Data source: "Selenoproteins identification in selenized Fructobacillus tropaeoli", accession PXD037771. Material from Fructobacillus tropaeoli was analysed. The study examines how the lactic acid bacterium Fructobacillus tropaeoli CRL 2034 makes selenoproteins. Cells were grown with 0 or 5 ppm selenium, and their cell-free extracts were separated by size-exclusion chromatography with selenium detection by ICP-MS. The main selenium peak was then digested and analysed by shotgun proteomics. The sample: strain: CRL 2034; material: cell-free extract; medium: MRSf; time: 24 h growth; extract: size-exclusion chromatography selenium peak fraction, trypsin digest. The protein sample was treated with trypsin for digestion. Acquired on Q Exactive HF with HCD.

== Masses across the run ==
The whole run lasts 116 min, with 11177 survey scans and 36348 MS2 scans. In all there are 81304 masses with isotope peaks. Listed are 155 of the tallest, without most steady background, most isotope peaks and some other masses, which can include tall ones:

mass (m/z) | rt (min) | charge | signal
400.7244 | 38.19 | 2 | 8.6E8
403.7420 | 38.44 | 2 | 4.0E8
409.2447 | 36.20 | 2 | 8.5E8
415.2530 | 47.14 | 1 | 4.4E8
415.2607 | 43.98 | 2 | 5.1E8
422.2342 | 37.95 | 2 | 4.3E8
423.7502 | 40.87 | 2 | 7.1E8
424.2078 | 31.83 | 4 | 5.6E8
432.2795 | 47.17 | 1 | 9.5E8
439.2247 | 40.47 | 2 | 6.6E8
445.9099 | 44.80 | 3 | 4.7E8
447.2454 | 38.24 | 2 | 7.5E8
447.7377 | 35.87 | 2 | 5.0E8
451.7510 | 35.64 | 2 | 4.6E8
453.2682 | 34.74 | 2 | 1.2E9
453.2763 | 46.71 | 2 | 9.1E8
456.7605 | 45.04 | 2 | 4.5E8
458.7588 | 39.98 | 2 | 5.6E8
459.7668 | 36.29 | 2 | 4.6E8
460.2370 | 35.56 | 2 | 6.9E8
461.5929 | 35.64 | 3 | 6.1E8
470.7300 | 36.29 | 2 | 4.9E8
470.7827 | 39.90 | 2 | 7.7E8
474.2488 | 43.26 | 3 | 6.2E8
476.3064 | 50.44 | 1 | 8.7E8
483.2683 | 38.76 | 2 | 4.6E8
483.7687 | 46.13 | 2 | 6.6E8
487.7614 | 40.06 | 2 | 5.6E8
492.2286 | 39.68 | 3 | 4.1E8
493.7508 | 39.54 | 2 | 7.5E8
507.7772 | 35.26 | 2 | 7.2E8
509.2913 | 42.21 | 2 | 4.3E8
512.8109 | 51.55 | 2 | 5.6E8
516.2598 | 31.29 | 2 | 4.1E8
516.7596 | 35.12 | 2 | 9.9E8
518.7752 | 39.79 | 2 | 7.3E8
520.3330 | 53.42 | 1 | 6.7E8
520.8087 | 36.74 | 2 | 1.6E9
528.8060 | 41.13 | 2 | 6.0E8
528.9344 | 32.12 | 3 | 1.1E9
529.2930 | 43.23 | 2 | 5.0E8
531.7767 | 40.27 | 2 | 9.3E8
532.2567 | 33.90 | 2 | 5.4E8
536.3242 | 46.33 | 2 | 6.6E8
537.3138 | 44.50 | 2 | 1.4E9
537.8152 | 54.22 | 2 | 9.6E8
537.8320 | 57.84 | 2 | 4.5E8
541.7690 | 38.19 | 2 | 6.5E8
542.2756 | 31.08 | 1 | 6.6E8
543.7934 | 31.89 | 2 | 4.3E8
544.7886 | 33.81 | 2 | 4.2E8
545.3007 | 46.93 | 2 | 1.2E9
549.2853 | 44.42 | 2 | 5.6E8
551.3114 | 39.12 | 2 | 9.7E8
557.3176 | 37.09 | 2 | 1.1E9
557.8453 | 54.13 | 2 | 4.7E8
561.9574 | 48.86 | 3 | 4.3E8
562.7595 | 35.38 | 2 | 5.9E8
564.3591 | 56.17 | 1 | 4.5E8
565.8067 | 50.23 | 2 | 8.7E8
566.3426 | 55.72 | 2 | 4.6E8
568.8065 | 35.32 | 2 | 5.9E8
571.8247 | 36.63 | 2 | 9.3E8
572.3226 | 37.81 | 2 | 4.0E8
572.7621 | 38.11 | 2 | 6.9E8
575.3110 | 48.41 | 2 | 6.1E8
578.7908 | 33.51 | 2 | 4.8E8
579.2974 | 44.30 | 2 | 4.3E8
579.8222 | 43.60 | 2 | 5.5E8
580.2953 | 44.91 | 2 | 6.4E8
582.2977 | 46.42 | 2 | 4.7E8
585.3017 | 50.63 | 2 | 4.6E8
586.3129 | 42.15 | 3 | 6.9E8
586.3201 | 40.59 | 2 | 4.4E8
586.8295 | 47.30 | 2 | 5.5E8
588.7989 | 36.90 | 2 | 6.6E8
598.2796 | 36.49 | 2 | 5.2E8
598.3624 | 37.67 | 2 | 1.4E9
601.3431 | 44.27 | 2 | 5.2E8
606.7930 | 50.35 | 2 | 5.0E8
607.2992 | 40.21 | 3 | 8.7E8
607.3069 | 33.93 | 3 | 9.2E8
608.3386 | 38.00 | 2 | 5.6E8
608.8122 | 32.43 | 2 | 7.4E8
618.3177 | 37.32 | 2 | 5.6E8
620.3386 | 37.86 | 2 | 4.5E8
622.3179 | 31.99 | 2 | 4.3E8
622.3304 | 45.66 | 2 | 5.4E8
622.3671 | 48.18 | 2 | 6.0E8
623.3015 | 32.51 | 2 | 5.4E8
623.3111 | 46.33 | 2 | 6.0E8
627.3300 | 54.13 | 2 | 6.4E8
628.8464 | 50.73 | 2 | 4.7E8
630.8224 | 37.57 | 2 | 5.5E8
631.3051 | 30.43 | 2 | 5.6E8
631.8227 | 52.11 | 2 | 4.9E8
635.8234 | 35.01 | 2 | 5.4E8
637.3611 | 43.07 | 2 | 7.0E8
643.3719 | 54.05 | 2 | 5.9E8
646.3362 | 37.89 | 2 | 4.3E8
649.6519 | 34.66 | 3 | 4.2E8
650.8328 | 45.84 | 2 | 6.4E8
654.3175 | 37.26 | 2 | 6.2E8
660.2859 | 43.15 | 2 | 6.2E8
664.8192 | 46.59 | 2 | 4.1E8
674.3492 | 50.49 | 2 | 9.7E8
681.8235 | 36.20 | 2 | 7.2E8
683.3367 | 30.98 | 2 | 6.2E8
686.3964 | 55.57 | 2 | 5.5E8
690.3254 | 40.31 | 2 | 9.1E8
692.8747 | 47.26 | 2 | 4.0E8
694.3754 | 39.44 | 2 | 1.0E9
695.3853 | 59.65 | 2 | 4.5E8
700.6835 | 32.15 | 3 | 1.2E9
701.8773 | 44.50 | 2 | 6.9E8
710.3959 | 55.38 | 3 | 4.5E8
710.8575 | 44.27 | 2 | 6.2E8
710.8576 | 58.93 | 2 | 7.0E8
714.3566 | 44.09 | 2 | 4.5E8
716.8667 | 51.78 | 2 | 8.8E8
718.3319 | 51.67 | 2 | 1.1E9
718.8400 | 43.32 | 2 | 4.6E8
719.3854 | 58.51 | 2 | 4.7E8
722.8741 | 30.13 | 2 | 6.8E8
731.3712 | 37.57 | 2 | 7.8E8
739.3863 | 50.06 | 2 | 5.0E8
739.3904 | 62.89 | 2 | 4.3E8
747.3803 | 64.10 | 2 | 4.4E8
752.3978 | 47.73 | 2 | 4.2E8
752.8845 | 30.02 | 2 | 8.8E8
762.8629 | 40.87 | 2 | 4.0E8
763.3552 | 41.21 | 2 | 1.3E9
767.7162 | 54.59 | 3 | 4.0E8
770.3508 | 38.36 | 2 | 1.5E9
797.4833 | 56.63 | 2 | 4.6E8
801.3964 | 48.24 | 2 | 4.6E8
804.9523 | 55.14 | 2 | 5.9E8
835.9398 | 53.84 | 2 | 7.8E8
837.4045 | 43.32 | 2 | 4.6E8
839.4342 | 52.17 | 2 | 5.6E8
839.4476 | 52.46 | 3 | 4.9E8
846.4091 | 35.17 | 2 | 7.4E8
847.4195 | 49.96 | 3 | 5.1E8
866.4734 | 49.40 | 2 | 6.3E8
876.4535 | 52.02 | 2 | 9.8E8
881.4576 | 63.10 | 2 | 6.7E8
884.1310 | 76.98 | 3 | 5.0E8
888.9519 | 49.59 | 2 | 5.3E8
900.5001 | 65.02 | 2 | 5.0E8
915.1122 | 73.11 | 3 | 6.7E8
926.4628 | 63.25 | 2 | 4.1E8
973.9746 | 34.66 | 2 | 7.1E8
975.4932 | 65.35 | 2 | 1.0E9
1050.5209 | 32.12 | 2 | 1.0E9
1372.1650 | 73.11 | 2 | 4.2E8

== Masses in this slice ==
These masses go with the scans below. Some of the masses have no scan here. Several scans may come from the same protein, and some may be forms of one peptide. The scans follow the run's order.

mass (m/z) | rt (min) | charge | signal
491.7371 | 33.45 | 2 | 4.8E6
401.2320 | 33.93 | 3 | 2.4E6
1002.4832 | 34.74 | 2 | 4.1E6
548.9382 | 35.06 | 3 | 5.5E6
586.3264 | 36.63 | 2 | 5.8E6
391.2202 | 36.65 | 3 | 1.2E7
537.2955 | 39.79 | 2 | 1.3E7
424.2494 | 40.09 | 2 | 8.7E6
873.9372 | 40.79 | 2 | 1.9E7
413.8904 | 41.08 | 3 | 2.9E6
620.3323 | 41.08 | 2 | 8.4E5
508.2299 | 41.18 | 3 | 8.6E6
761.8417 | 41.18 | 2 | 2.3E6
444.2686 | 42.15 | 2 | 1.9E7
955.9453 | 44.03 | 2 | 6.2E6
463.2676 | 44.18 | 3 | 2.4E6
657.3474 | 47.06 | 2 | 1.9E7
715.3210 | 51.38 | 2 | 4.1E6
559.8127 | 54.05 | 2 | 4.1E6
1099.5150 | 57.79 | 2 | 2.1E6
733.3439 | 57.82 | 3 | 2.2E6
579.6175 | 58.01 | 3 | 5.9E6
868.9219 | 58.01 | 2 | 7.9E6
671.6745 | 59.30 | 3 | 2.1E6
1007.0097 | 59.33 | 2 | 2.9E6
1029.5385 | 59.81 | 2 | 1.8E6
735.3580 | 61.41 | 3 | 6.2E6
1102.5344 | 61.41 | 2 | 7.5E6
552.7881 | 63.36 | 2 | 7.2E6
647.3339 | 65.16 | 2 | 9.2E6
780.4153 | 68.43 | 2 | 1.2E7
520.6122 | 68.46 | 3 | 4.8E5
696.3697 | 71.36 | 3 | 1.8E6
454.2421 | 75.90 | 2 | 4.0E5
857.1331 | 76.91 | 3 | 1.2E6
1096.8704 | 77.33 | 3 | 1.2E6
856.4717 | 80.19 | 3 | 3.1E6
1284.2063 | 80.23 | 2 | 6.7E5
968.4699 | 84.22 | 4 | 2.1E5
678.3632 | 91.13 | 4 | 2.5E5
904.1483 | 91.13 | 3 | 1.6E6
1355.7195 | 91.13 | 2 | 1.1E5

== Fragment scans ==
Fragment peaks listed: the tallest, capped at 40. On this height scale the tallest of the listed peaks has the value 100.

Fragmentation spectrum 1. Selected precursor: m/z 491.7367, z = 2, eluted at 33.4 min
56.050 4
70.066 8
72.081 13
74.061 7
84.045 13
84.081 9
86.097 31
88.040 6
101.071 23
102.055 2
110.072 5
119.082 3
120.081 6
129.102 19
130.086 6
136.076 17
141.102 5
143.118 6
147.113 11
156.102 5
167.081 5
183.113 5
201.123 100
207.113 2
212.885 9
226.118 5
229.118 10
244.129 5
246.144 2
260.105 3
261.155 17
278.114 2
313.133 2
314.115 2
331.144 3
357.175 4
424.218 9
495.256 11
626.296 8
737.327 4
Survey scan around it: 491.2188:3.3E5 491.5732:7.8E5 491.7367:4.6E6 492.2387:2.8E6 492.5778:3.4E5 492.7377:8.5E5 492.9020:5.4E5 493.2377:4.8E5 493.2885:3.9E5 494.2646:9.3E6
What each peak is: a2 = 201.12 | Imm-L/I = 86.10 | Imm-Q = 101.07 | y1-H2O = 129.10 | Imm-Y = 136.08 | y2 = 261.16 | Imm-Q-NH3 = 84.05 | y1 = 147.11 | y4 = 495.26 | b2 = 229.12 | Imm-K-NH3 = 84.08 | y3 = 424.22 | y5 = 626.30 | a1 = 88.04 | y1-NH3 = 130.09 | y2-NH3 = 244.13 | y6-NH3 = 737.33 | b3 = 357.18 | internal QM = 260.11 | internal QMA = 331.14 | internal YN = 278.11
Candidate sequences:
1) DIQMAYNK [99%]

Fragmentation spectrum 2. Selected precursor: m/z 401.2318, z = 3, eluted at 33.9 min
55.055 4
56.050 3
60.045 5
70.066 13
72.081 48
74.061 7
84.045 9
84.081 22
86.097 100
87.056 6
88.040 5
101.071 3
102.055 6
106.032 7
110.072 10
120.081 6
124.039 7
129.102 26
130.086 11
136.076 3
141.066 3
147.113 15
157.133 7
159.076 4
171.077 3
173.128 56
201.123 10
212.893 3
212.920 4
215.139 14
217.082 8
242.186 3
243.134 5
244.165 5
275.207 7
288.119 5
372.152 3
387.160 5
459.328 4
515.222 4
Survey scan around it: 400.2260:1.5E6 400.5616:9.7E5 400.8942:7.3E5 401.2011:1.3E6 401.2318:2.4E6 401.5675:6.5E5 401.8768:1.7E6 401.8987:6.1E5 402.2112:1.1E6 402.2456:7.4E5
What each peak is: Imm-L/I = 86.10 | a2 = 173.13 | y1-H2O = 129.10 | Imm-K-NH3 = 84.08 | y1 = 147.11 | internal LE-CO = 215.14 | y1-NH3 = 130.09 | b2 = 201.12 | Imm-E-H2O = 84.05 | y1 2+ = 74.06 | y2 = 275.21 | Imm-E = 102.06 | a1 = 60.05 | internal LE = 243.13 | Imm-D = 88.04 | y4 = 459.33 | internal DGQA = 372.15 | internal IK = 242.19 | Imm-Q = 101.07
Candidate sequences:
1) SLLEDGQAIKK [90%]

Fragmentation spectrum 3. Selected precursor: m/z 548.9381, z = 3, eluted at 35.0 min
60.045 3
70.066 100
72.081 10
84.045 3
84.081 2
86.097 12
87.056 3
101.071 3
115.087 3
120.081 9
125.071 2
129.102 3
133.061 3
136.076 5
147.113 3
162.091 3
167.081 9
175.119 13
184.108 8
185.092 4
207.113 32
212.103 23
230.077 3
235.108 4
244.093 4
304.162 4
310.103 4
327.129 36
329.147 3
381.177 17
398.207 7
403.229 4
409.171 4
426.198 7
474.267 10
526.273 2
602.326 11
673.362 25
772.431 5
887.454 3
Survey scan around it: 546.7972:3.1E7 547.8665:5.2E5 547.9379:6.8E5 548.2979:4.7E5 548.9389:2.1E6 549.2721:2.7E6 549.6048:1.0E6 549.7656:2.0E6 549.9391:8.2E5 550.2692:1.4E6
What each peak is: a2 = 207.11 | Imm-L/I = 86.10 | Imm-F = 120.08 | b2 = 235.11 | Imm-N = 87.06 | Imm-Q = 101.07 | y1-H2O = 129.10 | Imm-Q-NH3 = 84.05 | y1 = 147.11 | a1 = 60.05 | y4 = 526.27 | Imm-K-NH3 = 84.08
Candidate sequences:
1) SFDQDQTAILHNQK [45%]
2) something unlisted [55%]

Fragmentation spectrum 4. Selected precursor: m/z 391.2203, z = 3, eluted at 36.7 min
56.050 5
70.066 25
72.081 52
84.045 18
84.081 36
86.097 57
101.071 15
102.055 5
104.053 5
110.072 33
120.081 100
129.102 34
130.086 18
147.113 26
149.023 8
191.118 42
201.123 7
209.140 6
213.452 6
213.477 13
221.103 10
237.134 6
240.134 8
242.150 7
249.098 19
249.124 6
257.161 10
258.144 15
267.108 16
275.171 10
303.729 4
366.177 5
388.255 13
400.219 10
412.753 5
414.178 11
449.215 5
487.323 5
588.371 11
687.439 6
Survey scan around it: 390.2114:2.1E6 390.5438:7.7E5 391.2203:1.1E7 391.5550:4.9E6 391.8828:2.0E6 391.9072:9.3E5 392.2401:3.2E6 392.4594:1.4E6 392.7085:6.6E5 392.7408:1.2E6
What each peak is: Imm-F = 120.08 | Imm-L/I = 86.10 | Imm-V = 72.08 | a2 = 191.12 | Imm-K-NH3 = 84.08 | y1-H2O = 129.10 | Imm-H = 110.07 | y1 = 147.11 | internal EH-H2O = 249.10 | Imm-E-H2O = 84.05 | y1-NH3 = 130.09 | internal EH = 267.11 | Imm-Q = 101.07 | y2-NH3 = 258.14 | y3 = 388.26 | internal FEH = 414.18 | y5 = 588.37 | y2 = 275.17 | y2-H2O = 257.16 | internal VT = 201.12 | internal LQ = 242.15 | internal HV = 237.13 | internal HV-CO = 209.14 | y6 = 687.44 | y4 = 487.32 | internal EHV = 366.18 | y7 2+ = 412.75 | Imm-E = 102.06
Candidate sequences:
1) AFEHVTVLQK [99%]

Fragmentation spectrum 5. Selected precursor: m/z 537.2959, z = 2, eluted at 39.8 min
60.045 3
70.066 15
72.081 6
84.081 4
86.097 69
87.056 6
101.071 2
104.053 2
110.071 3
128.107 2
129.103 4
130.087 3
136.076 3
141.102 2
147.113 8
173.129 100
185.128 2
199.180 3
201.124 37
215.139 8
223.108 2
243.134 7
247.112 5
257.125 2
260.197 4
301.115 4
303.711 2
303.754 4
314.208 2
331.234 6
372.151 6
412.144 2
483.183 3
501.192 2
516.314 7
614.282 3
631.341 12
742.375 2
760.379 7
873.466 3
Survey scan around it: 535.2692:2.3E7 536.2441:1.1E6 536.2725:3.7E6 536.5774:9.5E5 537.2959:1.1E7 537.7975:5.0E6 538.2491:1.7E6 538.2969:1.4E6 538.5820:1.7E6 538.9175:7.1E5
Against scan 2, this peptide measures about 128.10 Da lighter. The peaks in common include that scan's b2 and y1. Shifted by that mass: that scan's y4 to 331.23 (y3 here).
What each peak is: a2 = 173.13 | Imm-L/I = 86.10 | b2 = 201.12 | y6 = 631.34 | internal LE-CO = 215.14 | y1 = 147.11 | y5 = 516.31 | y7 = 760.38 | internal LE = 243.13 | y3 = 331.23 | internal DGQA = 372.15 | y2 = 260.20 | Imm-K-NH3 = 84.08 | internal DGQ = 301.12 | y1-H2O = 129.10 | a1 = 60.05 | y8 = 873.47 | y1-NH3 = 130.09 | internal GQA = 257.13 | Imm-Q = 101.07 | b3 = 314.21 | y7-H2O = 742.38 | internal AI = 185.13
Candidate sequences:
1) SLLEDGQAIK [99%]

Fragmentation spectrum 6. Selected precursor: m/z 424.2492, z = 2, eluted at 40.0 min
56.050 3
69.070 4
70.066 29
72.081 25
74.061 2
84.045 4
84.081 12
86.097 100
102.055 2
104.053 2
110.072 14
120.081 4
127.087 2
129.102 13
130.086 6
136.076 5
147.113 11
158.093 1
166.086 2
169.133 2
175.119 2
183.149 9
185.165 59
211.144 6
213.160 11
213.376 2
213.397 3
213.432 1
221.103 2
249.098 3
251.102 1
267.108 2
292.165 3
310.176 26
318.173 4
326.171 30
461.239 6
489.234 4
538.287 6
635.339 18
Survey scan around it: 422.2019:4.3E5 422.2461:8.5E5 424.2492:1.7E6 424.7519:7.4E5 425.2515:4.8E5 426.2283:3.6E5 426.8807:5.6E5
What each peak is: Imm-L/I = 86.10 | a2 = 185.17 | internal PLD = 326.17 | Imm-P = 70.07 | y2 = 310.18 | Imm-V = 72.08 | y5 = 635.34 | y1-H2O = 129.10 | Imm-K-NH3 = 84.08 | b2 = 213.16 | y1 = 147.11 | internal PL-CO = 183.15 | y1-NH3 = 130.09 | y4 = 538.29 | internal PL = 211.14 | Imm-Y = 136.08 | internal PLDY = 489.23 | y5 2+ = 318.17 | y2-H2O = 292.17
Candidate sequences:
1) IVPLDYK [65%]
2) something unlisted [35%]

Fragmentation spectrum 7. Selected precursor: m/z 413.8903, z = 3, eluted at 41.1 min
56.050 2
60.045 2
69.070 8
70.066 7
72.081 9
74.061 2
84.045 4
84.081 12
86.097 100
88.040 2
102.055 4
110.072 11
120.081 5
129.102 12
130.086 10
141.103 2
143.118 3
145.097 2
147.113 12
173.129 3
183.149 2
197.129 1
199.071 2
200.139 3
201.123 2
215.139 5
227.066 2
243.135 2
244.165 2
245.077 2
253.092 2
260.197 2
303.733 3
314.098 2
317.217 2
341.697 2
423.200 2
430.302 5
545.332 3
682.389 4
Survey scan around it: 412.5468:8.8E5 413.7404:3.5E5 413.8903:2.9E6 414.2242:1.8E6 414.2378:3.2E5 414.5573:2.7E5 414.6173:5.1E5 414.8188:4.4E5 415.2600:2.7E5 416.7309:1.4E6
What each peak is: Imm-L/I = 86.10 | Imm-K-NH3 = 84.08 | y1 = 147.11 | y1-H2O = 129.10 | Imm-H = 110.07 | y1-NH3 = 130.09 | y4 = 430.30 | a2 = 215.14 | Imm-E = 102.06 | Imm-E-H2O = 84.05 | y6 = 682.39 | y5 = 545.33 | internal SI-CO = 173.13 | y1 2+ = 74.06 | Imm-S = 60.05 | internal HD = 253.09 | internal ED-H2O = 227.07 | y6 2+ = 341.70 | y3 = 317.22 | internal SI = 201.12 | y2 = 260.20 | internal ED = 245.08 | b2 = 243.14 | internal HDLG = 423.20 | Imm-D = 88.04
Candidate sequences:
1) IEDSIHDLGLK [99%]

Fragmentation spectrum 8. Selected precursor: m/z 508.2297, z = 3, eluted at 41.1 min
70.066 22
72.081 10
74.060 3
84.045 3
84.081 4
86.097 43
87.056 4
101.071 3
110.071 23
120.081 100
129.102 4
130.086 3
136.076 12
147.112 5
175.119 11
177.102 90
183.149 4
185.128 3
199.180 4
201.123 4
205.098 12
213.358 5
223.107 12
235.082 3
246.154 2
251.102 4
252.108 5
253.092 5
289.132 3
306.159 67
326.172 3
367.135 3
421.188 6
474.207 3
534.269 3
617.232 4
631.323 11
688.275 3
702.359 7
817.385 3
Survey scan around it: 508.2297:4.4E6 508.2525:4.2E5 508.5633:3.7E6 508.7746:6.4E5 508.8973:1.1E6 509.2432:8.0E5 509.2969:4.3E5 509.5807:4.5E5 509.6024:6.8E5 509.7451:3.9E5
What each peak is: Imm-F = 120.08 | a2 = 177.10 | y2 = 306.16 | Imm-L/I = 86.10 | Imm-H = 110.07 | Imm-P = 70.07 | internal SY-CO = 223.11 | b2 = 205.10 | Imm-Y = 136.08 | y5 = 631.32 | y1 = 175.12 | y6 = 702.36 | y3 = 421.19 | internal NH = 252.11 | internal HD = 253.09 | Imm-N = 87.06 | internal SY = 251.10 | y2-NH3 = 289.13 | y4 = 534.27 | y7 = 817.39 | internal PLD = 326.17 | internal NHD = 367.14
Candidate sequences:
1) GFSYNHDAPLDMR [99%]

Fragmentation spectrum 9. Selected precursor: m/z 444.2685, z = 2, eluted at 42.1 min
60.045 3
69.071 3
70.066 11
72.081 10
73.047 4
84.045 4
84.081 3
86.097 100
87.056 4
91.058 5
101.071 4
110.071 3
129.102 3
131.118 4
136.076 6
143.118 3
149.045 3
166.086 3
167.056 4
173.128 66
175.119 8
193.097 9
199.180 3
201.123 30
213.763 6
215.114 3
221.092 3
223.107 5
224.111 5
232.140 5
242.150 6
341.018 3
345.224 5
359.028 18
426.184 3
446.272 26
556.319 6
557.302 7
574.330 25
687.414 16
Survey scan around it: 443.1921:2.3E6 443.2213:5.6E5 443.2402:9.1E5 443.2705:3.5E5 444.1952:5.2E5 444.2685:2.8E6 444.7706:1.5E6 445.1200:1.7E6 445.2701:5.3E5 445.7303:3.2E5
What each peak is: Imm-L/I = 86.10 | a2 = 173.13 | b2 = 201.12 | y4 = 446.27 | y5 = 574.33 | y6 = 687.41 | y1 = 175.12 | y5-NH3 = 557.30 | internal IQ = 242.15 | y5-H2O = 556.32 | y2 = 232.14 | y3 = 345.22 | Imm-Q = 101.07 | Imm-Q-NH3 = 84.05 | a1 = 60.05 | y2-NH3 = 215.11
Candidate sequences:
1) SLIQTIGR [99%]

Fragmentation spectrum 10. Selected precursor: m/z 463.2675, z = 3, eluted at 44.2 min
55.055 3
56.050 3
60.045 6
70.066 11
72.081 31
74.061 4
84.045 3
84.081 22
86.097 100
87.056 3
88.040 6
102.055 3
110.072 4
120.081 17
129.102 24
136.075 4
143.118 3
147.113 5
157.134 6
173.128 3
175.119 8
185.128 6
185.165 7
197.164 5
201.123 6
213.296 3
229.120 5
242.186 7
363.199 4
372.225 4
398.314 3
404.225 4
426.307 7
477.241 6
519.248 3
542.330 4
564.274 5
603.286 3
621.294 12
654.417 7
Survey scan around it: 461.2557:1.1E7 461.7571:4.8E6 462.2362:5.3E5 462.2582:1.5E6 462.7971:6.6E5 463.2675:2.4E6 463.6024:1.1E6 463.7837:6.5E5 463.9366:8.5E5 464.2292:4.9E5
What each peak is: Imm-L/I = 86.10 | Imm-K-NH3 = 84.08 | y6 = 621.29 | y1 = 175.12 | b6 = 654.42 | b2 = 242.19 | b4 = 426.31 | y4 = 477.24 | internal IA-CO = 157.13 | internal ID-CO = 201.12 | Imm-D = 88.04 | internal IA = 185.13 | Imm-S = 60.05 | internal ID = 229.12 | y5 = 564.27 | y3 = 363.20 | Imm-T = 74.06 | a4 = 398.31 | Imm-N = 87.06 | y6-H2O = 603.29
Candidate sequences:
1) KIAIIDLGSNSTR [99%]

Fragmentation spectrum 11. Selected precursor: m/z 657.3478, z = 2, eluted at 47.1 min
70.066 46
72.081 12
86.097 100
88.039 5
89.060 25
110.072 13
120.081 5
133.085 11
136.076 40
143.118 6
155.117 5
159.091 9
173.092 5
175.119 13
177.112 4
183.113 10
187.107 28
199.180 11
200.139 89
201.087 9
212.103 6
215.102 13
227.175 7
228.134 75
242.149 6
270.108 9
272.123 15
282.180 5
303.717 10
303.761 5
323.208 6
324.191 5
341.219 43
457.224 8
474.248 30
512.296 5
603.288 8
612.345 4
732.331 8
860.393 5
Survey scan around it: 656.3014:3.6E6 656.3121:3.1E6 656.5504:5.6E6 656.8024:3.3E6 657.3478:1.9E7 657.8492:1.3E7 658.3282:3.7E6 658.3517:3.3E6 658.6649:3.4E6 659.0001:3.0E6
What each peak is: Imm-L/I = 86.10 | a2 = 200.14 | b2 = 228.13 | Imm-P = 70.07 | b3 = 341.22 | y4 = 474.25 | y1 = 175.12 | internal LI-CO = 199.18 | y5 = 603.29 | y6 = 732.33 | y4-NH3 = 457.22 | internal LI = 227.18 | internal LQ = 242.15 | b3-H2O = 323.21 | y7 = 860.39 | b3-NH3 = 324.19
Candidate sequences:
1) NLILQEEPMAR [99%]

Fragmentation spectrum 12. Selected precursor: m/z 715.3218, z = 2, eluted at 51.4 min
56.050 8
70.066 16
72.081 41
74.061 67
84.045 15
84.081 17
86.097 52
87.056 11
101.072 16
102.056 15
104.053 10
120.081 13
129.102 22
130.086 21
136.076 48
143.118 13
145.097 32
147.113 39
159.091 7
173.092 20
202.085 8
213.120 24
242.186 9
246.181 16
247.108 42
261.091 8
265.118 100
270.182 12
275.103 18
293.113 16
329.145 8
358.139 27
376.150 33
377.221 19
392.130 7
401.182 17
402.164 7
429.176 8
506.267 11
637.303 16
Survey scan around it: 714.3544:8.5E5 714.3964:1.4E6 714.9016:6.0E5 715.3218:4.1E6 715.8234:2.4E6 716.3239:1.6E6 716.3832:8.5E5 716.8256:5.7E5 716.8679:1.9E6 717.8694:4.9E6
What each peak is: a2 = 265.12 | Imm-T = 74.06 | Imm-Y = 136.08 | Imm-V = 72.08 | y1 = 147.11 | b3-H2O = 376.15 | internal TA-CO = 145.10 | y1-H2O = 129.10 | y1-NH3 = 130.09 | internal TA = 173.09 | y3 = 377.22 | b2-H2O = 275.10 | Imm-K-NH3 = 84.08 | y5 = 637.30 | b2 = 293.11 | y2 = 246.18 | a1 = 102.06 | Imm-E-H2O = 84.05 | y4 = 506.27 | Imm-N = 87.06 | Imm-M = 104.05 | internal NDV = 329.15 | internal ME = 261.09 | internal TAND = 402.16 | internal MEM = 392.13
Candidate sequences:
1) EYTANDVMEMVK [99%]

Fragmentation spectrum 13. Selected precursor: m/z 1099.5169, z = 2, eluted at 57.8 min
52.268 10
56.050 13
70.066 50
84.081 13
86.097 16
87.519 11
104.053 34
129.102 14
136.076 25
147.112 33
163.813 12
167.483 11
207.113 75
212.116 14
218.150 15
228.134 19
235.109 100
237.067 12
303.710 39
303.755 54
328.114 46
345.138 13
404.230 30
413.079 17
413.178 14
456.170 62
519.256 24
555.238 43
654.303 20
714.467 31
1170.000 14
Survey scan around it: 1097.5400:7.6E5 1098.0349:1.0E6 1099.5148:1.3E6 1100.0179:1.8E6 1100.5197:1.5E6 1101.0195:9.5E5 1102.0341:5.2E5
What each peak is: b2 = 235.11 | a2 = 207.11 | internal PDDQ = 456.17 | Imm-P = 70.07 | internal PDD = 328.11 | internal PDDQV = 555.24 | Imm-M = 104.05 | y1 = 147.11 | y3 = 404.23 | Imm-Y = 136.08 | y4 = 519.26 | internal QV = 228.13 | y2 = 218.15 | y1-H2O = 129.10 | Imm-K-NH3 = 84.08
Candidate sequences:
1) AYMPDDQVVQVQAAYDWAK [90%]

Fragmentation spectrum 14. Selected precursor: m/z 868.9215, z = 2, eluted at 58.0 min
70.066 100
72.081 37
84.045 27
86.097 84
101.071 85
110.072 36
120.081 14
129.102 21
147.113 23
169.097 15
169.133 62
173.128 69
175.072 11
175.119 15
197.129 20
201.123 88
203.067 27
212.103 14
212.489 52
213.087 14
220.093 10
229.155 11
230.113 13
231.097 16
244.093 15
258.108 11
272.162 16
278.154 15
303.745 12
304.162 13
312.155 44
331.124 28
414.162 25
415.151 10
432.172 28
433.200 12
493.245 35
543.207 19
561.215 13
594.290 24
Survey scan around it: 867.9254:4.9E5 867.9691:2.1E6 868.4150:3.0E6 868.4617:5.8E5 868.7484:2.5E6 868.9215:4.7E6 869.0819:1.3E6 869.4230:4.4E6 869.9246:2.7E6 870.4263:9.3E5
What each peak is: Imm-Q = 101.07 | Imm-L/I = 86.10 | y4 = 493.25 | b4 = 432.17 | b3 = 331.12 | b2 = 203.07 | Imm-E-H2O = 84.05 | b4-H2O = 414.16 | y5 = 594.29 | y1 = 147.11 | y1-H2O = 129.10 | b5-H2O = 543.21 | y2 = 278.15 | b5 = 561.22 | a2 = 175.07 | b4-NH3 = 415.15
Candidate sequences:
1) SDQTEILENLTSQMK [99%]

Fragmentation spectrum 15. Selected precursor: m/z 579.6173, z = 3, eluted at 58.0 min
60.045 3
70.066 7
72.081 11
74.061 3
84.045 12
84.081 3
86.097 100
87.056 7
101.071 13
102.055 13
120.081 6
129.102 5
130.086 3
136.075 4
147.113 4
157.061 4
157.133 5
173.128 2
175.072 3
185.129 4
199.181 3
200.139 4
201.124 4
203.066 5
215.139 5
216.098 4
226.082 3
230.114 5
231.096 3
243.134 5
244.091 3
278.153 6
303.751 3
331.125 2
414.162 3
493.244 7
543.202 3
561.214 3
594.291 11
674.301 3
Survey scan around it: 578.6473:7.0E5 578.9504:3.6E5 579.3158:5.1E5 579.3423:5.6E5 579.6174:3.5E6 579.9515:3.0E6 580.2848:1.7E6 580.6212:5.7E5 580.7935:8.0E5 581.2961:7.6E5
Same neutral mass as scan 14, at another charge and at about the same time. Recurring here: scan 14's b2, b3, b5, y1, y2, y4 and y5.
What each peak is: Imm-L/I = 86.10 | Imm-Q = 101.07 | Imm-E = 102.06 | Imm-E-H2O = 84.05 | y5 = 594.29 | y4 = 493.24 | Imm-N = 87.06 | y2 = 278.15 | internal LT = 215.14 | internal QT = 230.11 | internal EI = 243.13 | y1-H2O = 129.10 | b2 = 203.07 | y1 = 147.11 | internal SQ = 216.10 | b5-H2O = 543.20 | y1 2+ = 74.06 | Imm-K-NH3 = 84.08 | internal TE = 231.10 | internal DQ = 244.09 | b5 = 561.21 | a1 = 60.05 | a2 = 175.07 | b6 = 674.30 | b4-H2O = 414.16 | y1-NH3 = 130.09 | b3 = 331.13
Candidate sequences:
1) SDQTEILENLTSQMK [99%]

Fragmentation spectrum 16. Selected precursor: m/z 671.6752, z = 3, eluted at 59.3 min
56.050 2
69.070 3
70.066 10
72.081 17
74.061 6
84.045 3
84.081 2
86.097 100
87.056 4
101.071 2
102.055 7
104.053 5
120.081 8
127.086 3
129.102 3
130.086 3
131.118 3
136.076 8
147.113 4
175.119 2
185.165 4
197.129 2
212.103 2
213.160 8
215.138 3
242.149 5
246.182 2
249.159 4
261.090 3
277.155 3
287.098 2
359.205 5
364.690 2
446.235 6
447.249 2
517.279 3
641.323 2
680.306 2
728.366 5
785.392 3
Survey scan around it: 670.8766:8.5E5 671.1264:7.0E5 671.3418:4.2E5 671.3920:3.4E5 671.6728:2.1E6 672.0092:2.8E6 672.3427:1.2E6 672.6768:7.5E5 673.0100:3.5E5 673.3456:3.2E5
What each peak is: Imm-L/I = 86.10 | Imm-P = 70.07 | Imm-E = 102.06 | y4 = 446.24 | Imm-T = 74.06 | y7 = 728.37 | Imm-M = 104.05 | y3 = 359.21 | b2 = 242.15 | Imm-N = 87.06 | y8 = 785.39 | internal LT = 215.14 | Imm-E-H2O = 84.05 | y5 = 517.28 | internal ME = 261.09 | y1 = 175.12 | internal NGD = 287.10 | internal PN = 212.10 | b6 = 641.32 | internal LT-H2O = 197.13 | Imm-Q = 101.07 | y7 2+ = 364.69
Candidate sequences:
1) IQNGDIMEILTGPNASPSR [90%]

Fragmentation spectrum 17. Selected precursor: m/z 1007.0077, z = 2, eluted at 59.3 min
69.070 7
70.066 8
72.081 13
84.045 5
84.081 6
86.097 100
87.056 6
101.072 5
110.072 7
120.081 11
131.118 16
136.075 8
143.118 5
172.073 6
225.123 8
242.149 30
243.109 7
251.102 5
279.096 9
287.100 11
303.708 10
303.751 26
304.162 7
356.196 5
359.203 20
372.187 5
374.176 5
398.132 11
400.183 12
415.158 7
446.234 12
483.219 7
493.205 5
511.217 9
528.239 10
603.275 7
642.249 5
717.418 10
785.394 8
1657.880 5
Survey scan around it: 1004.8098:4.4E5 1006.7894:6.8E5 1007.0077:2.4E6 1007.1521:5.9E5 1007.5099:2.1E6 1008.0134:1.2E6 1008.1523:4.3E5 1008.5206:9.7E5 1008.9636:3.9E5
The same neutral mass as scan 16, in a different charge state and at about the same time. Shared peaks include that scan's b2, y3, y4 and y8.
What each peak is: Imm-L/I = 86.10 | b2 = 242.15 | y3 = 359.20 | y4 = 446.23 | internal NGDI = 400.18 | internal NGD = 287.10 | b5 = 528.24 | b5-NH3 = 511.22 | Imm-P = 70.07 | b2-NH3 = 225.12 | y8 = 785.39 | internal QNGD = 415.16 | internal QN = 243.11 | internal NG = 172.07 | Imm-N = 87.06 | Imm-Q = 101.07 | Imm-E-H2O = 84.05 | internal IME = 374.18
Candidate sequences:
1) IQNGDIMEILTGPNASPSR [90%]

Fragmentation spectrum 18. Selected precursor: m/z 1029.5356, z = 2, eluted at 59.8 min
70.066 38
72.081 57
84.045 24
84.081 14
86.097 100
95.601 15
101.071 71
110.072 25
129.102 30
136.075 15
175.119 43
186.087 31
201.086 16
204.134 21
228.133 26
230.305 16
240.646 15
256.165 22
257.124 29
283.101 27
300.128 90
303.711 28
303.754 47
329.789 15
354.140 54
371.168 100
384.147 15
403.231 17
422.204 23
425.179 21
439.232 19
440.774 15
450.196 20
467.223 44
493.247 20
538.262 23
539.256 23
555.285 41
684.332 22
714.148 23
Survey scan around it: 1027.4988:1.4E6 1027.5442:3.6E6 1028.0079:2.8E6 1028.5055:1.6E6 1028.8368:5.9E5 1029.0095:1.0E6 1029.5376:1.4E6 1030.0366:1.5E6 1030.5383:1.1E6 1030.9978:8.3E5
What each peak is: b4 = 371.17 | Imm-L/I = 86.10 | b3 = 300.13 | Imm-Q = 101.07 | Imm-V = 72.08 | b4-NH3 = 354.14 | b5-NH3 = 467.22 | y1 = 175.12 | b6 = 555.29 | Imm-P = 70.07 | internal GQ = 186.09 | internal GQA = 257.12 | b3-NH3 = 283.10 | internal NL = 228.13 | Imm-E-H2O = 84.05 | b6-NH3 = 538.26 | internal ALA = 256.17 | b7 = 684.33 | internal AE = 201.09
Candidate sequences:
1) NGQALAEVSVPFGAVNLSER [90%]

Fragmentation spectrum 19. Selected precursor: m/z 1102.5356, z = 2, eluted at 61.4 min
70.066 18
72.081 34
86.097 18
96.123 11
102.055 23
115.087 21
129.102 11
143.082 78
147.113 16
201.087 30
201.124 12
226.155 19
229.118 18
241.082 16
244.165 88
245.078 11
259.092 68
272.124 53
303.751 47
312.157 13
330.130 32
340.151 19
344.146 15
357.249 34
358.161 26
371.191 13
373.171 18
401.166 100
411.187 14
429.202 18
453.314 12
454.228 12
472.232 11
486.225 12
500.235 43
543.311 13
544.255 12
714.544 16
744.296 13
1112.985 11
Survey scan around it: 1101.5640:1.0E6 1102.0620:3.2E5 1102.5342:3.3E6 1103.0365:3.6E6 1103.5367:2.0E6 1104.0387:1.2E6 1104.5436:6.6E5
What each peak is: b4 = 401.17 | y2 = 244.17 | b2 = 143.08 | internal EE = 259.09 | b3 = 272.12 | b5 = 500.24 | Imm-V = 72.08 | y3 = 357.25 | internal AEE = 330.13 | internal AE = 201.09 | internal EEV = 358.16 | Imm-E = 102.06 | a2 = 115.09 | y2-H2O = 226.16 | internal EEV-H2O = 340.15 | Imm-L/I = 86.10 | a4 = 373.17 | internal EV = 229.12 | Imm-P = 70.07 | internal EE-H2O = 241.08 | y1 = 147.11 | internal VED = 344.15 | b7 = 744.30 | y5 = 543.31 | internal EV-CO = 201.12 | internal ED = 245.08 | y1-H2O = 129.10
Candidate sequences:
1) AAEEVEDVDLTQVDFADLPK [90%]

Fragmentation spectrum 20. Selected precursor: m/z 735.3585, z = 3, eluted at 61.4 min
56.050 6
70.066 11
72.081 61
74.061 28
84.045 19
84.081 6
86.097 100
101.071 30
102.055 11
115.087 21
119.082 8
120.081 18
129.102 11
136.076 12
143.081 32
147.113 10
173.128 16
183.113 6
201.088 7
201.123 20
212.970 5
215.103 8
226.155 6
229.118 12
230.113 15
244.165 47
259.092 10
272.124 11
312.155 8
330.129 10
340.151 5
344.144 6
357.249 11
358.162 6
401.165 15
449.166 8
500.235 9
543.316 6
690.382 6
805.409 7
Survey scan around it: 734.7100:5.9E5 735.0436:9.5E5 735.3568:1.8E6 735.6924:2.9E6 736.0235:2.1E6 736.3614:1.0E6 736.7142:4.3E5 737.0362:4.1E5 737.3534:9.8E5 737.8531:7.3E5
The same neutral mass as scan 19, in a different charge state and at about the same time. The peaks in common include scan 19's b2, b3, b4, b5, y1, y2, y3 and y5.
What each peak is: Imm-L/I = 86.10 | Imm-V = 72.08 | y2 = 244.17 | b2 = 143.08 | Imm-Q = 101.07 | y1 2+ = 74.06 | a2 = 115.09 | internal EV-CO = 201.12 | Imm-E-H2O = 84.05 | Imm-F = 120.08 | internal TQ = 230.11 | b4 = 401.17 | internal EV = 229.12 | y1-H2O = 129.10 | Imm-P = 70.07 | y3 = 357.25 | b3 = 272.12 | Imm-E = 102.06 | internal AEE = 330.13 | y1 = 147.11 | internal EE = 259.09 | b5 = 500.24 | internal DFAD = 449.17 | internal DV = 215.10 | internal AE = 201.09 | y7 = 805.41 | internal VED = 344.14 | y2-H2O = 226.16 | Imm-K-NH3 = 84.08 | y6 = 690.38 | y5 = 543.32 | internal EEV = 358.16 | internal EEV-H2O = 340.15
Candidate sequences:
1) AAEEVEDVDLTQVDFADLPK [99%]

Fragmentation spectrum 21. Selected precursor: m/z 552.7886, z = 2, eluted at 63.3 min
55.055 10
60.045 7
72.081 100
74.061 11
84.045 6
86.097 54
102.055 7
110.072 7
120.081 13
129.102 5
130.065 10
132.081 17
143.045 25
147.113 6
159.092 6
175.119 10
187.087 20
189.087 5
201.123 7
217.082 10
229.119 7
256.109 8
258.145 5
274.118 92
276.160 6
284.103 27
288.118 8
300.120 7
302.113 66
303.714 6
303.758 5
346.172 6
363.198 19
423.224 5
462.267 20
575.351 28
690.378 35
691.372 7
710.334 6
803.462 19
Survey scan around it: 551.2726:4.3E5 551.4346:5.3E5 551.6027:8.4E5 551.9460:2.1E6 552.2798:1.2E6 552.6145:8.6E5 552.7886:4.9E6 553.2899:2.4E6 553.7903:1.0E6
What each peak is: Imm-V = 72.08 | a2 = 274.12 | b2 = 302.11 | Imm-L/I = 86.10 | y6 = 690.38 | y5 = 575.35 | b2-H2O = 284.10 | y4 = 462.27 | y3 = 363.20 | y7 = 803.46 | Imm-T = 74.06 | y1 = 175.12 | Imm-S = 60.05 | internal LD = 229.12 | internal LD-CO = 201.12 | Imm-W = 159.09 | y3-NH3 = 346.17 | internal ST = 189.09
Candidate sequences:
1) DWLDLVSTR [99%]

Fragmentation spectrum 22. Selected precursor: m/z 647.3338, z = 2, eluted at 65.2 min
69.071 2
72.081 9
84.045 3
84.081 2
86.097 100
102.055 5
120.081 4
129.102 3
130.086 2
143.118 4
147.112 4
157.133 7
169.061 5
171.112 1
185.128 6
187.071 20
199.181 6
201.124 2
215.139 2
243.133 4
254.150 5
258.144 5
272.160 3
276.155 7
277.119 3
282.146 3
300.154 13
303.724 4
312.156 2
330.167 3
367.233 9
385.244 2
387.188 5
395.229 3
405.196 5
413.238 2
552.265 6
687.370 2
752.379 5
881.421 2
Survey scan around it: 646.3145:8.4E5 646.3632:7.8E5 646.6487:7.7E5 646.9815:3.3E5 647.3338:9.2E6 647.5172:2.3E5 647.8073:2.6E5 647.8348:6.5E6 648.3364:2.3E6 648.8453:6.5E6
What each peak is: Imm-L/I = 86.10 | b2 = 187.07 | b3 = 300.15 | y2 = 276.16 | y4 = 552.27 | b2-H2O = 169.06 | y3-H2O = 387.19 | y6 = 752.38 | y3 = 405.20 | a1 = 102.06 | y2-H2O = 258.14 | internal GL-CO = 143.12 | internal IE = 243.13 | Imm-F = 120.08 | y1 = 147.11 | b4-H2O = 395.23 | internal FE = 277.12 | b3-H2O = 282.15 | y1-H2O = 129.10 | a3 = 272.16 | internal IES = 330.17 | Imm-E-H2O = 84.05 | internal IES-H2O = 312.16 | internal SL = 201.12 | y1-NH3 = 130.09 | Imm-K-NH3 = 84.08 | y7 = 881.42 | internal IE-CO = 215.14 | a4 = 385.24 | b4 = 413.24 | internal GL = 171.11
Candidate sequences:
1) EGLIESLFEEK [99%]

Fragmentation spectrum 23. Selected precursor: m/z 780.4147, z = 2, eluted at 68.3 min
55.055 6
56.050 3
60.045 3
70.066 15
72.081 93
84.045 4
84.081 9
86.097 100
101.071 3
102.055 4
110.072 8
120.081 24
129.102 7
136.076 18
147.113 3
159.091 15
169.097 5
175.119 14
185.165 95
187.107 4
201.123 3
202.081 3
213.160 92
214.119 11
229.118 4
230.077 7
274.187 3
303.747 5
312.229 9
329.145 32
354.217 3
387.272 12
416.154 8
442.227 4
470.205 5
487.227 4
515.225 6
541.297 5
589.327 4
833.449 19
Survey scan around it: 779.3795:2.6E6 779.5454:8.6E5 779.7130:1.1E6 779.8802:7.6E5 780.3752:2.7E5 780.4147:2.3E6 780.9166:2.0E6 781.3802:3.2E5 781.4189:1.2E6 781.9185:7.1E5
What each peak is: Imm-L/I = 86.10 | a2 = 185.17 | Imm-V = 72.08 | b2 = 213.16 | internal VND = 329.15 | Imm-F = 120.08 | y7 = 833.45 | Imm-W = 159.09 | Imm-P = 70.07 | y1 = 175.12 | y3 = 387.27 | internal VN = 214.12 | b3 = 312.23 | internal NDW = 416.15 | internal ND = 230.08 | internal VNDW = 515.23 | b5 = 541.30 | internal IVND = 442.23 | internal DL = 229.12 | y5 = 589.33 | internal DL-CO = 201.12 | Imm-S = 60.05 | y2 = 274.19 | internal ND-CO = 202.08
Candidate sequences:
1) VIVNDWPFSDLVR [99%]

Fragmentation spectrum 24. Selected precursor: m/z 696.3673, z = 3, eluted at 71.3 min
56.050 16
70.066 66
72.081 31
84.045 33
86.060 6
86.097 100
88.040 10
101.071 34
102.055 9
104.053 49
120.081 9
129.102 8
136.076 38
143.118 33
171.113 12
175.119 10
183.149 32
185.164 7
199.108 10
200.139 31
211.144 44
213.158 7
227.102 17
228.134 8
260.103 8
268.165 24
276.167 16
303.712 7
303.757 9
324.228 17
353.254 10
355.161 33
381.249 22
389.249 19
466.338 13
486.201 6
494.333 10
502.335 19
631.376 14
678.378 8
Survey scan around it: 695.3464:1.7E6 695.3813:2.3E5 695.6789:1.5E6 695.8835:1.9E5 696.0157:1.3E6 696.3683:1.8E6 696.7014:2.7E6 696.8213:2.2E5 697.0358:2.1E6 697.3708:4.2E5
What each peak is: Imm-L/I = 86.10 | Imm-P = 70.07 | Imm-M = 104.05 | internal LP = 211.14 | Imm-Y = 136.08 | Imm-Q = 101.07 | Imm-E-H2O = 84.05 | a2 = 143.12 | internal PEQ = 355.16 | internal LP-CO = 183.15 | b3 = 268.17 | b4 = 381.25 | y4 = 502.34 | y3 = 389.25 | internal LPL = 324.23 | internal PE = 227.10 | y2 = 276.17 | y5 = 631.38 | a5 = 466.34 | b2 = 171.11 | a4 = 353.25 | b5 = 494.33 | internal PE-CO = 199.11 | Imm-D = 88.04 | y1 = 175.12 | Imm-E = 102.06 | internal PLLPEQ = 678.38 | internal PEQM = 486.20
Candidate sequences:
1) GLPLLPEQMQADYELLTR [99%]

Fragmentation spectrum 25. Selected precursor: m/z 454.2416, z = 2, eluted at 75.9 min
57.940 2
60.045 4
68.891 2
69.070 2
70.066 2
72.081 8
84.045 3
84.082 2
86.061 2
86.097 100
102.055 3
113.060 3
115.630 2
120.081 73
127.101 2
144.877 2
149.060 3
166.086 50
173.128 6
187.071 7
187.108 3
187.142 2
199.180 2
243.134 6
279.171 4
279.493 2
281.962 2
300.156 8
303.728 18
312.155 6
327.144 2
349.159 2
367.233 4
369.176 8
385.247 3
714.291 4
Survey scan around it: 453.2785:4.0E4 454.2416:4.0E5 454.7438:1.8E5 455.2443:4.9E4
Against scan 22, the neutral mass is about 386.18 Da lighter. Recurring here: scan 22's b2 and b3. Shifted by that mass: that scan's y4 to 166.09 (y1 here).
What each peak is: Imm-L/I = 86.10 | Imm-F = 120.08 | y1 = 166.09 | b3 = 300.16 | b2 = 187.07 | internal IE = 243.13 | Imm-S = 60.05 | y2 = 279.17 | Imm-E-H2O = 84.05 | a1 = 102.06
Candidate sequences:
1) EGLIESLF [85%]
2) something unlisted [15%]

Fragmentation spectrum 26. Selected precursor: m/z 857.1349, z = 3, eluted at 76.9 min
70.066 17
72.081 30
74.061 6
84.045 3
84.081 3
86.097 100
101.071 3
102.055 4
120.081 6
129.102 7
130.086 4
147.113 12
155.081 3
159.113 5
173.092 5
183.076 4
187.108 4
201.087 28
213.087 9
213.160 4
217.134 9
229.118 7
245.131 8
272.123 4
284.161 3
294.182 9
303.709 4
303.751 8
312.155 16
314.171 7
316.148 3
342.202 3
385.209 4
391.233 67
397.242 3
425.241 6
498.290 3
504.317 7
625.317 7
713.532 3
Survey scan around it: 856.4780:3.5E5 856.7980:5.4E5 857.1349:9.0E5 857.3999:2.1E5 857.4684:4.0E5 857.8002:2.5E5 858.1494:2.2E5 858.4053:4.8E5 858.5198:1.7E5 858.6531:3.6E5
What each peak is: Imm-L/I = 86.10 | y3 = 391.23 | Imm-V = 72.08 | b2 = 201.09 | Imm-P = 70.07 | internal PDV = 312.16 | y1 = 147.11 | internal PD = 213.09 | y2 = 294.18 | y4 = 504.32 | y1-H2O = 129.10 | b3 = 314.17 | internal LN[Deamidated] = 229.12 | b6 = 625.32 | Imm-F = 120.08 | internal LPDV = 425.24 | y1 2+ = 74.06 | a2 = 173.09 | internal SV-CO = 159.11 | a1 = 102.06 | y1-NH3 = 130.09 | internal VLN[Deamidated]G = 385.21 | internal N[Deamidated]GV = 272.12 | b2-H2O = 183.08 | internal SV = 187.11 | internal VL = 213.16 | internal SVE = 316.15 | Imm-K-NH3 = 84.08 | internal ILD = 342.20 | Imm-E-H2O = 84.05
Candidate sequences:
1) EALPDVLN[Deamidated]GVILDTGGASVELIPFK at M+1 [75%]
2) something unlisted [25%]

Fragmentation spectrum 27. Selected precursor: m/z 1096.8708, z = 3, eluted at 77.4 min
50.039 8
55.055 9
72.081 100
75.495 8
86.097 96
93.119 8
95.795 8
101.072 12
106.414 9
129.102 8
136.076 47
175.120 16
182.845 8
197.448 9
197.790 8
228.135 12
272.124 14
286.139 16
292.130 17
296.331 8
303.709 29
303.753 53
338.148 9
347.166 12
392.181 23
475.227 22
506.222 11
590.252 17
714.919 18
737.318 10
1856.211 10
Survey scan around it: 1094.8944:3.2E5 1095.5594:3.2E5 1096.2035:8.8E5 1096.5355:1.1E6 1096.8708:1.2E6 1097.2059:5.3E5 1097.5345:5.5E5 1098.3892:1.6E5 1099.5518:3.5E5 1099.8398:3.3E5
What each peak is: Imm-V = 72.08 | Imm-L/I = 86.10 | Imm-Y = 136.08 | internal LYD = 392.18 | y4 = 475.23 | internal YQ = 292.13 | y5 = 590.25 | y1 = 175.12 | internal DLG = 286.14 | internal VDG = 272.12 | a1 = 101.07 | internal LN = 228.14 | y3 = 347.17 | internal YQVD = 506.22 | y6 = 737.32
Candidate sequences:
1) QSLNDLGVYQVDGVLYDLGVSSVQFDQGDR at M+2 [60%]
2) something unlisted [40%]

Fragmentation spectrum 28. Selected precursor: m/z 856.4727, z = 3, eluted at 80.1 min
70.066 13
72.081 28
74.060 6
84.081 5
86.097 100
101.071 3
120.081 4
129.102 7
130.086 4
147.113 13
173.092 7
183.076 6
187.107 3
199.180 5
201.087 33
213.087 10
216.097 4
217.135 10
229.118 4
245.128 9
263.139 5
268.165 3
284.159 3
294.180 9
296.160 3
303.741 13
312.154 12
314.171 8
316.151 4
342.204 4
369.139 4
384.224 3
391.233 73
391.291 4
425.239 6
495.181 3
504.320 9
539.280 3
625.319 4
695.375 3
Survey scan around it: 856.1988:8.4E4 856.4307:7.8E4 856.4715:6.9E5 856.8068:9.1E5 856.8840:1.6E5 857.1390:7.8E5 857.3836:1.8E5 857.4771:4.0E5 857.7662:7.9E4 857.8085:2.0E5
What each peak is: Imm-L/I = 86.10 | y3 = 391.23 | b2 = 201.09 | Imm-V = 72.08 | Imm-P = 70.07 | y1 = 147.11 | internal PDV = 312.15 | internal PF-CO = 217.14 | internal PD = 213.09 | y2 = 294.18 | y4 = 504.32 | internal PF = 245.13 | b3 = 314.17 | a2 = 173.09 | y1-H2O = 129.10 | internal LPDV = 425.24 | b2-H2O = 183.08 | y1 2+ = 74.06 | Imm-K-NH3 = 84.08 | internal ILD = 342.20 | internal SVE = 316.15 | internal TGG = 216.10 | internal LD = 229.12 | Imm-F = 120.08 | b6 = 625.32 | y1-NH3 = 130.09 | internal PDVLN = 539.28 | internal SV = 187.11 | internal VLNG = 384.22 | b3-H2O = 296.16
Candidate sequences:
1) EALPDVLNGVILDTGGASVELIPFK [90%]

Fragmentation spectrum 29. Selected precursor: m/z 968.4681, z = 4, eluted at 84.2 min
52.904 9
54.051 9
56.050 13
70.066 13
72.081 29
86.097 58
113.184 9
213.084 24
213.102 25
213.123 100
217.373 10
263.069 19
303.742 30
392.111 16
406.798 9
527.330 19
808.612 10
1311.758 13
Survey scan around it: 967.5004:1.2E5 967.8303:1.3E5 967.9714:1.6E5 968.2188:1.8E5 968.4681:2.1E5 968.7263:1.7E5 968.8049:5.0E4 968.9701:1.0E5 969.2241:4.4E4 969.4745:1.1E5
What each peak is: Imm-L/I = 86.10 | Imm-V = 72.08 | y5 = 527.33 | b2 = 263.07 | b3 = 392.11 | Imm-P = 70.07
Candidate sequences:
1) M[Oxidation]DEATIVAGFLHDIVEDTPVSLEDVTEHFDPVVGR at M+2 [60%]
2) something unlisted [40%]

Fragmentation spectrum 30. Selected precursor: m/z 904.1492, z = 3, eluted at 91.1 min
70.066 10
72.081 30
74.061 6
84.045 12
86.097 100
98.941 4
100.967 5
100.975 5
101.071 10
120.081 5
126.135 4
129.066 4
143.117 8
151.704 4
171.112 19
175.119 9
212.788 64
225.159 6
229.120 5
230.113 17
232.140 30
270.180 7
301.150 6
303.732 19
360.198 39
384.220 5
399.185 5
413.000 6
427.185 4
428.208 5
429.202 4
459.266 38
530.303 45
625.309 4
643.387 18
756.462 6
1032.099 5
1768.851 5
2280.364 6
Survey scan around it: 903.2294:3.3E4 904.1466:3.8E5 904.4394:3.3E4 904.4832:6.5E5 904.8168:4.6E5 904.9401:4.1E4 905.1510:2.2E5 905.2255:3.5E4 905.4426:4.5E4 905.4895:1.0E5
What each peak is: Imm-L/I = 86.10 | y5 = 530.30 | y3 = 360.20 | y4 = 459.27 | y2 = 232.14 | Imm-V = 72.08 | b2 = 171.11 | y6 = 643.39 | internal TQ = 230.11 | Imm-E-H2O = 84.05 | Imm-Q = 101.07 | y1 = 175.12 | a2 = 143.12 | b3 = 270.18 | internal TQA = 301.15 | Imm-T = 74.06 | b4 = 384.22 | internal LD = 229.12 | internal GA = 129.07
Candidate sequences:
1) VAVNDELGALEDSLTQALDLLAVQGR [90%]

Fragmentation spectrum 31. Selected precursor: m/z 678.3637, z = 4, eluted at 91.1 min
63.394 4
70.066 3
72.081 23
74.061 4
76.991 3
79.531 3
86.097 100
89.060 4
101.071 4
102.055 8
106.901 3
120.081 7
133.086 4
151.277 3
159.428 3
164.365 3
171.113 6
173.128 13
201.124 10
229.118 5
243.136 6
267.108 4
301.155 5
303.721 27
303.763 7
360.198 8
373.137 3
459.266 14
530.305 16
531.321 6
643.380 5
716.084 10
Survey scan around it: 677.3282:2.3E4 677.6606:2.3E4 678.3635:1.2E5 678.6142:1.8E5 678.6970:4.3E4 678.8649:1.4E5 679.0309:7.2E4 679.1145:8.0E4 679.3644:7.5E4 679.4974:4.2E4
The same neutral mass as scan 30, at another charge and at about the same time. Shared peaks include scan 30's b2, y3, y4 and y5.
What each peak is: Imm-L/I = 86.10 | Imm-V = 72.08 | y5 = 530.31 | y4 = 459.27 | internal SL-CO = 173.13 | internal SL = 201.12 | y3 = 360.20 | Imm-E = 102.06 | b2 = 171.11 | internal LD = 229.12 | Imm-T = 74.06 | Imm-Q = 101.07
Candidate sequences:
1) VAVNDELGALEDSLTQALDLLAVQGR [60%]
2) something unlisted [40%]

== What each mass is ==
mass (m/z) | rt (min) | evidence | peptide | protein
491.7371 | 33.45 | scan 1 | DIQMAYNK | uvrB
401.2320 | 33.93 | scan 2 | SLLEDGQAIKK | GTP diphosphokinase (A0ABM9MMD2)
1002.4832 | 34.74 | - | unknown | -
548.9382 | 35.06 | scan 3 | SFDQDQTAILHNQK (only a guess) | rsmH, if the peptide is right
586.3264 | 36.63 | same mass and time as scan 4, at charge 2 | AFEHVTVLQK | rsmH
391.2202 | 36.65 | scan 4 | AFEHVTVLQK | rsmH
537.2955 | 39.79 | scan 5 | SLLEDGQAIK | GTP diphosphokinase (A0ABM9MMD2)
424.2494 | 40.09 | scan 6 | IVPLDYK (uncertain) | GTP diphosphokinase (A0ABM9MMD2), if the peptide is right
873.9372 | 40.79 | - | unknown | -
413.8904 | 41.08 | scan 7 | IEDSIHDLGLK | GTP diphosphokinase (A0ABM9MMD2)
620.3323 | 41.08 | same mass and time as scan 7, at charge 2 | IEDSIHDLGLK | GTP diphosphokinase (A0ABM9MMD2)
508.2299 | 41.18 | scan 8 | GFSYNHDAPLDMR | rsmH
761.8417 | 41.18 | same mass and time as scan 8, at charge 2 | GFSYNHDAPLDMR | rsmH
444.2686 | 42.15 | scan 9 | SLIQTIGR | uvrB
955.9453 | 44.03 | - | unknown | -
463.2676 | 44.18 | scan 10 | KIAIIDLGSNSTR | Exopolyphosphatase (A0A3F3H3A6)
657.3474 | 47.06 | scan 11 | NLILQEEPMAR | Exopolyphosphatase (A0A3F3H3A6)
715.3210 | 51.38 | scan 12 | EYTANDVMEMVK | GTP diphosphokinase (A0ABM9MMD2)
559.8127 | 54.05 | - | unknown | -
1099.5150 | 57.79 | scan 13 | AYMPDDQVVQVQAAYDWAK | GTP diphosphokinase (A0ABM9MMD2)
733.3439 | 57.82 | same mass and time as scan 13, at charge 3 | AYMPDDQVVQVQAAYDWAK | GTP diphosphokinase (A0ABM9MMD2)
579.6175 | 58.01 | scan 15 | SDQTEILENLTSQMK | uvrB
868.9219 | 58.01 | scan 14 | SDQTEILENLTSQMK | uvrB
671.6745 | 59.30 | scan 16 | IQNGDIMEILTGPNASPSR | GTP diphosphokinase (A0ABM9MMD2)
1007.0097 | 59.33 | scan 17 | IQNGDIMEILTGPNASPSR | GTP diphosphokinase (A0ABM9MMD2)
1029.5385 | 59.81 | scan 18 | NGQALAEVSVPFGAVNLSER | Exopolyphosphatase (A0A3F3H3A6)
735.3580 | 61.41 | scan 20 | AAEEVEDVDLTQVDFADLPK | uvrB
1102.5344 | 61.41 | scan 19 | AAEEVEDVDLTQVDFADLPK | uvrB
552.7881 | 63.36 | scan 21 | DWLDLVSTR | GTP diphosphokinase (A0ABM9MMD2)
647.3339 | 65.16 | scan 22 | EGLIESLFEEK | Exopolyphosphatase (A0A3F3H3A6)
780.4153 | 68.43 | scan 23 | VIVNDWPFSDLVR | rsmH
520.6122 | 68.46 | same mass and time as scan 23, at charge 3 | VIVNDWPFSDLVR | rsmH
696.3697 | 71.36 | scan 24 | GLPLLPEQMQADYELLTR | rsmH
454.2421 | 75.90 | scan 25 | EGLIESLF | Exopolyphosphatase (A0A3F3H3A6)
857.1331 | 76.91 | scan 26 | EALPDVLN[Deamidated]GVILDTGGASVELIPFK at M+1 (uncertain) | Exopolyphosphatase (A0A3F3H3A6), if the peptide is right
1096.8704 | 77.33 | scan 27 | QSLNDLGVYQVDGVLYDLGVSSVQFDQGDR at M+2 (uncertain) | rsmH, if the peptide is right
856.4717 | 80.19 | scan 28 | EALPDVLNGVILDTGGASVELIPFK | Exopolyphosphatase (A0A3F3H3A6)
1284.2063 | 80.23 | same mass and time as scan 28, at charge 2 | EALPDVLNGVILDTGGASVELIPFK | Exopolyphosphatase (A0A3F3H3A6)
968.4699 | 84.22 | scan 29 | M[Oxidation]DEATIVAGFLHDIVEDTPVSLEDVTEHFDPVVGR at M+2 (uncertain) | GTP diphosphokinase (A0ABM9MMD2), if the peptide is right
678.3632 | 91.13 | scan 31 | VAVNDELGALEDSLTQALDLLAVQGR (uncertain) | rsmH, if the peptide is right
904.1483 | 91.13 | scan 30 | VAVNDELGALEDSLTQALDLLAVQGR | rsmH
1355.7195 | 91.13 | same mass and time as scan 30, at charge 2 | VAVNDELGALEDSLTQALDLLAVQGR | rsmH

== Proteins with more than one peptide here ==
- Scans 1, 9, 14, 15, 19 and 20: 4 peptides of UvrABC system protein B (uvrB, A0ABM9MZS2). These scans cover residues 540-547, 579-586 and 608-642 of its 669 residues.
- Scans 2, 5, 7, 12, 13, 16, 17 and 21: 7 peptides of GTP diphosphokinase (R53137_KAKDMLNK_00145, A0ABM9MMD2). These scans cover residues 6-36, 225-235, 449-476 and 574-584 of its 748 residues. Scans 6 and 29 may belong here too.
- Scans 4, 8, 23, 24 and 30: 5 peptides of Ribosomal RNA small subunit methyltransferase H (rsmH, A0ABN9YL86). These scans cover residues 2-11, 116-128, 139-151, 213-238 and 268-285 of its 317 residues. Scans 3, 27 and 31 may belong here too.
- Scans 10, 11, 18, 22, 25 and 28: 6 peptides of Exopolyphosphatase (FTRO_0041490, A0A3F3H3A6). These scans cover residues 5-17, 48-58, 125-169 and 299-309 of its 314 residues. Scan 26 may belong here too.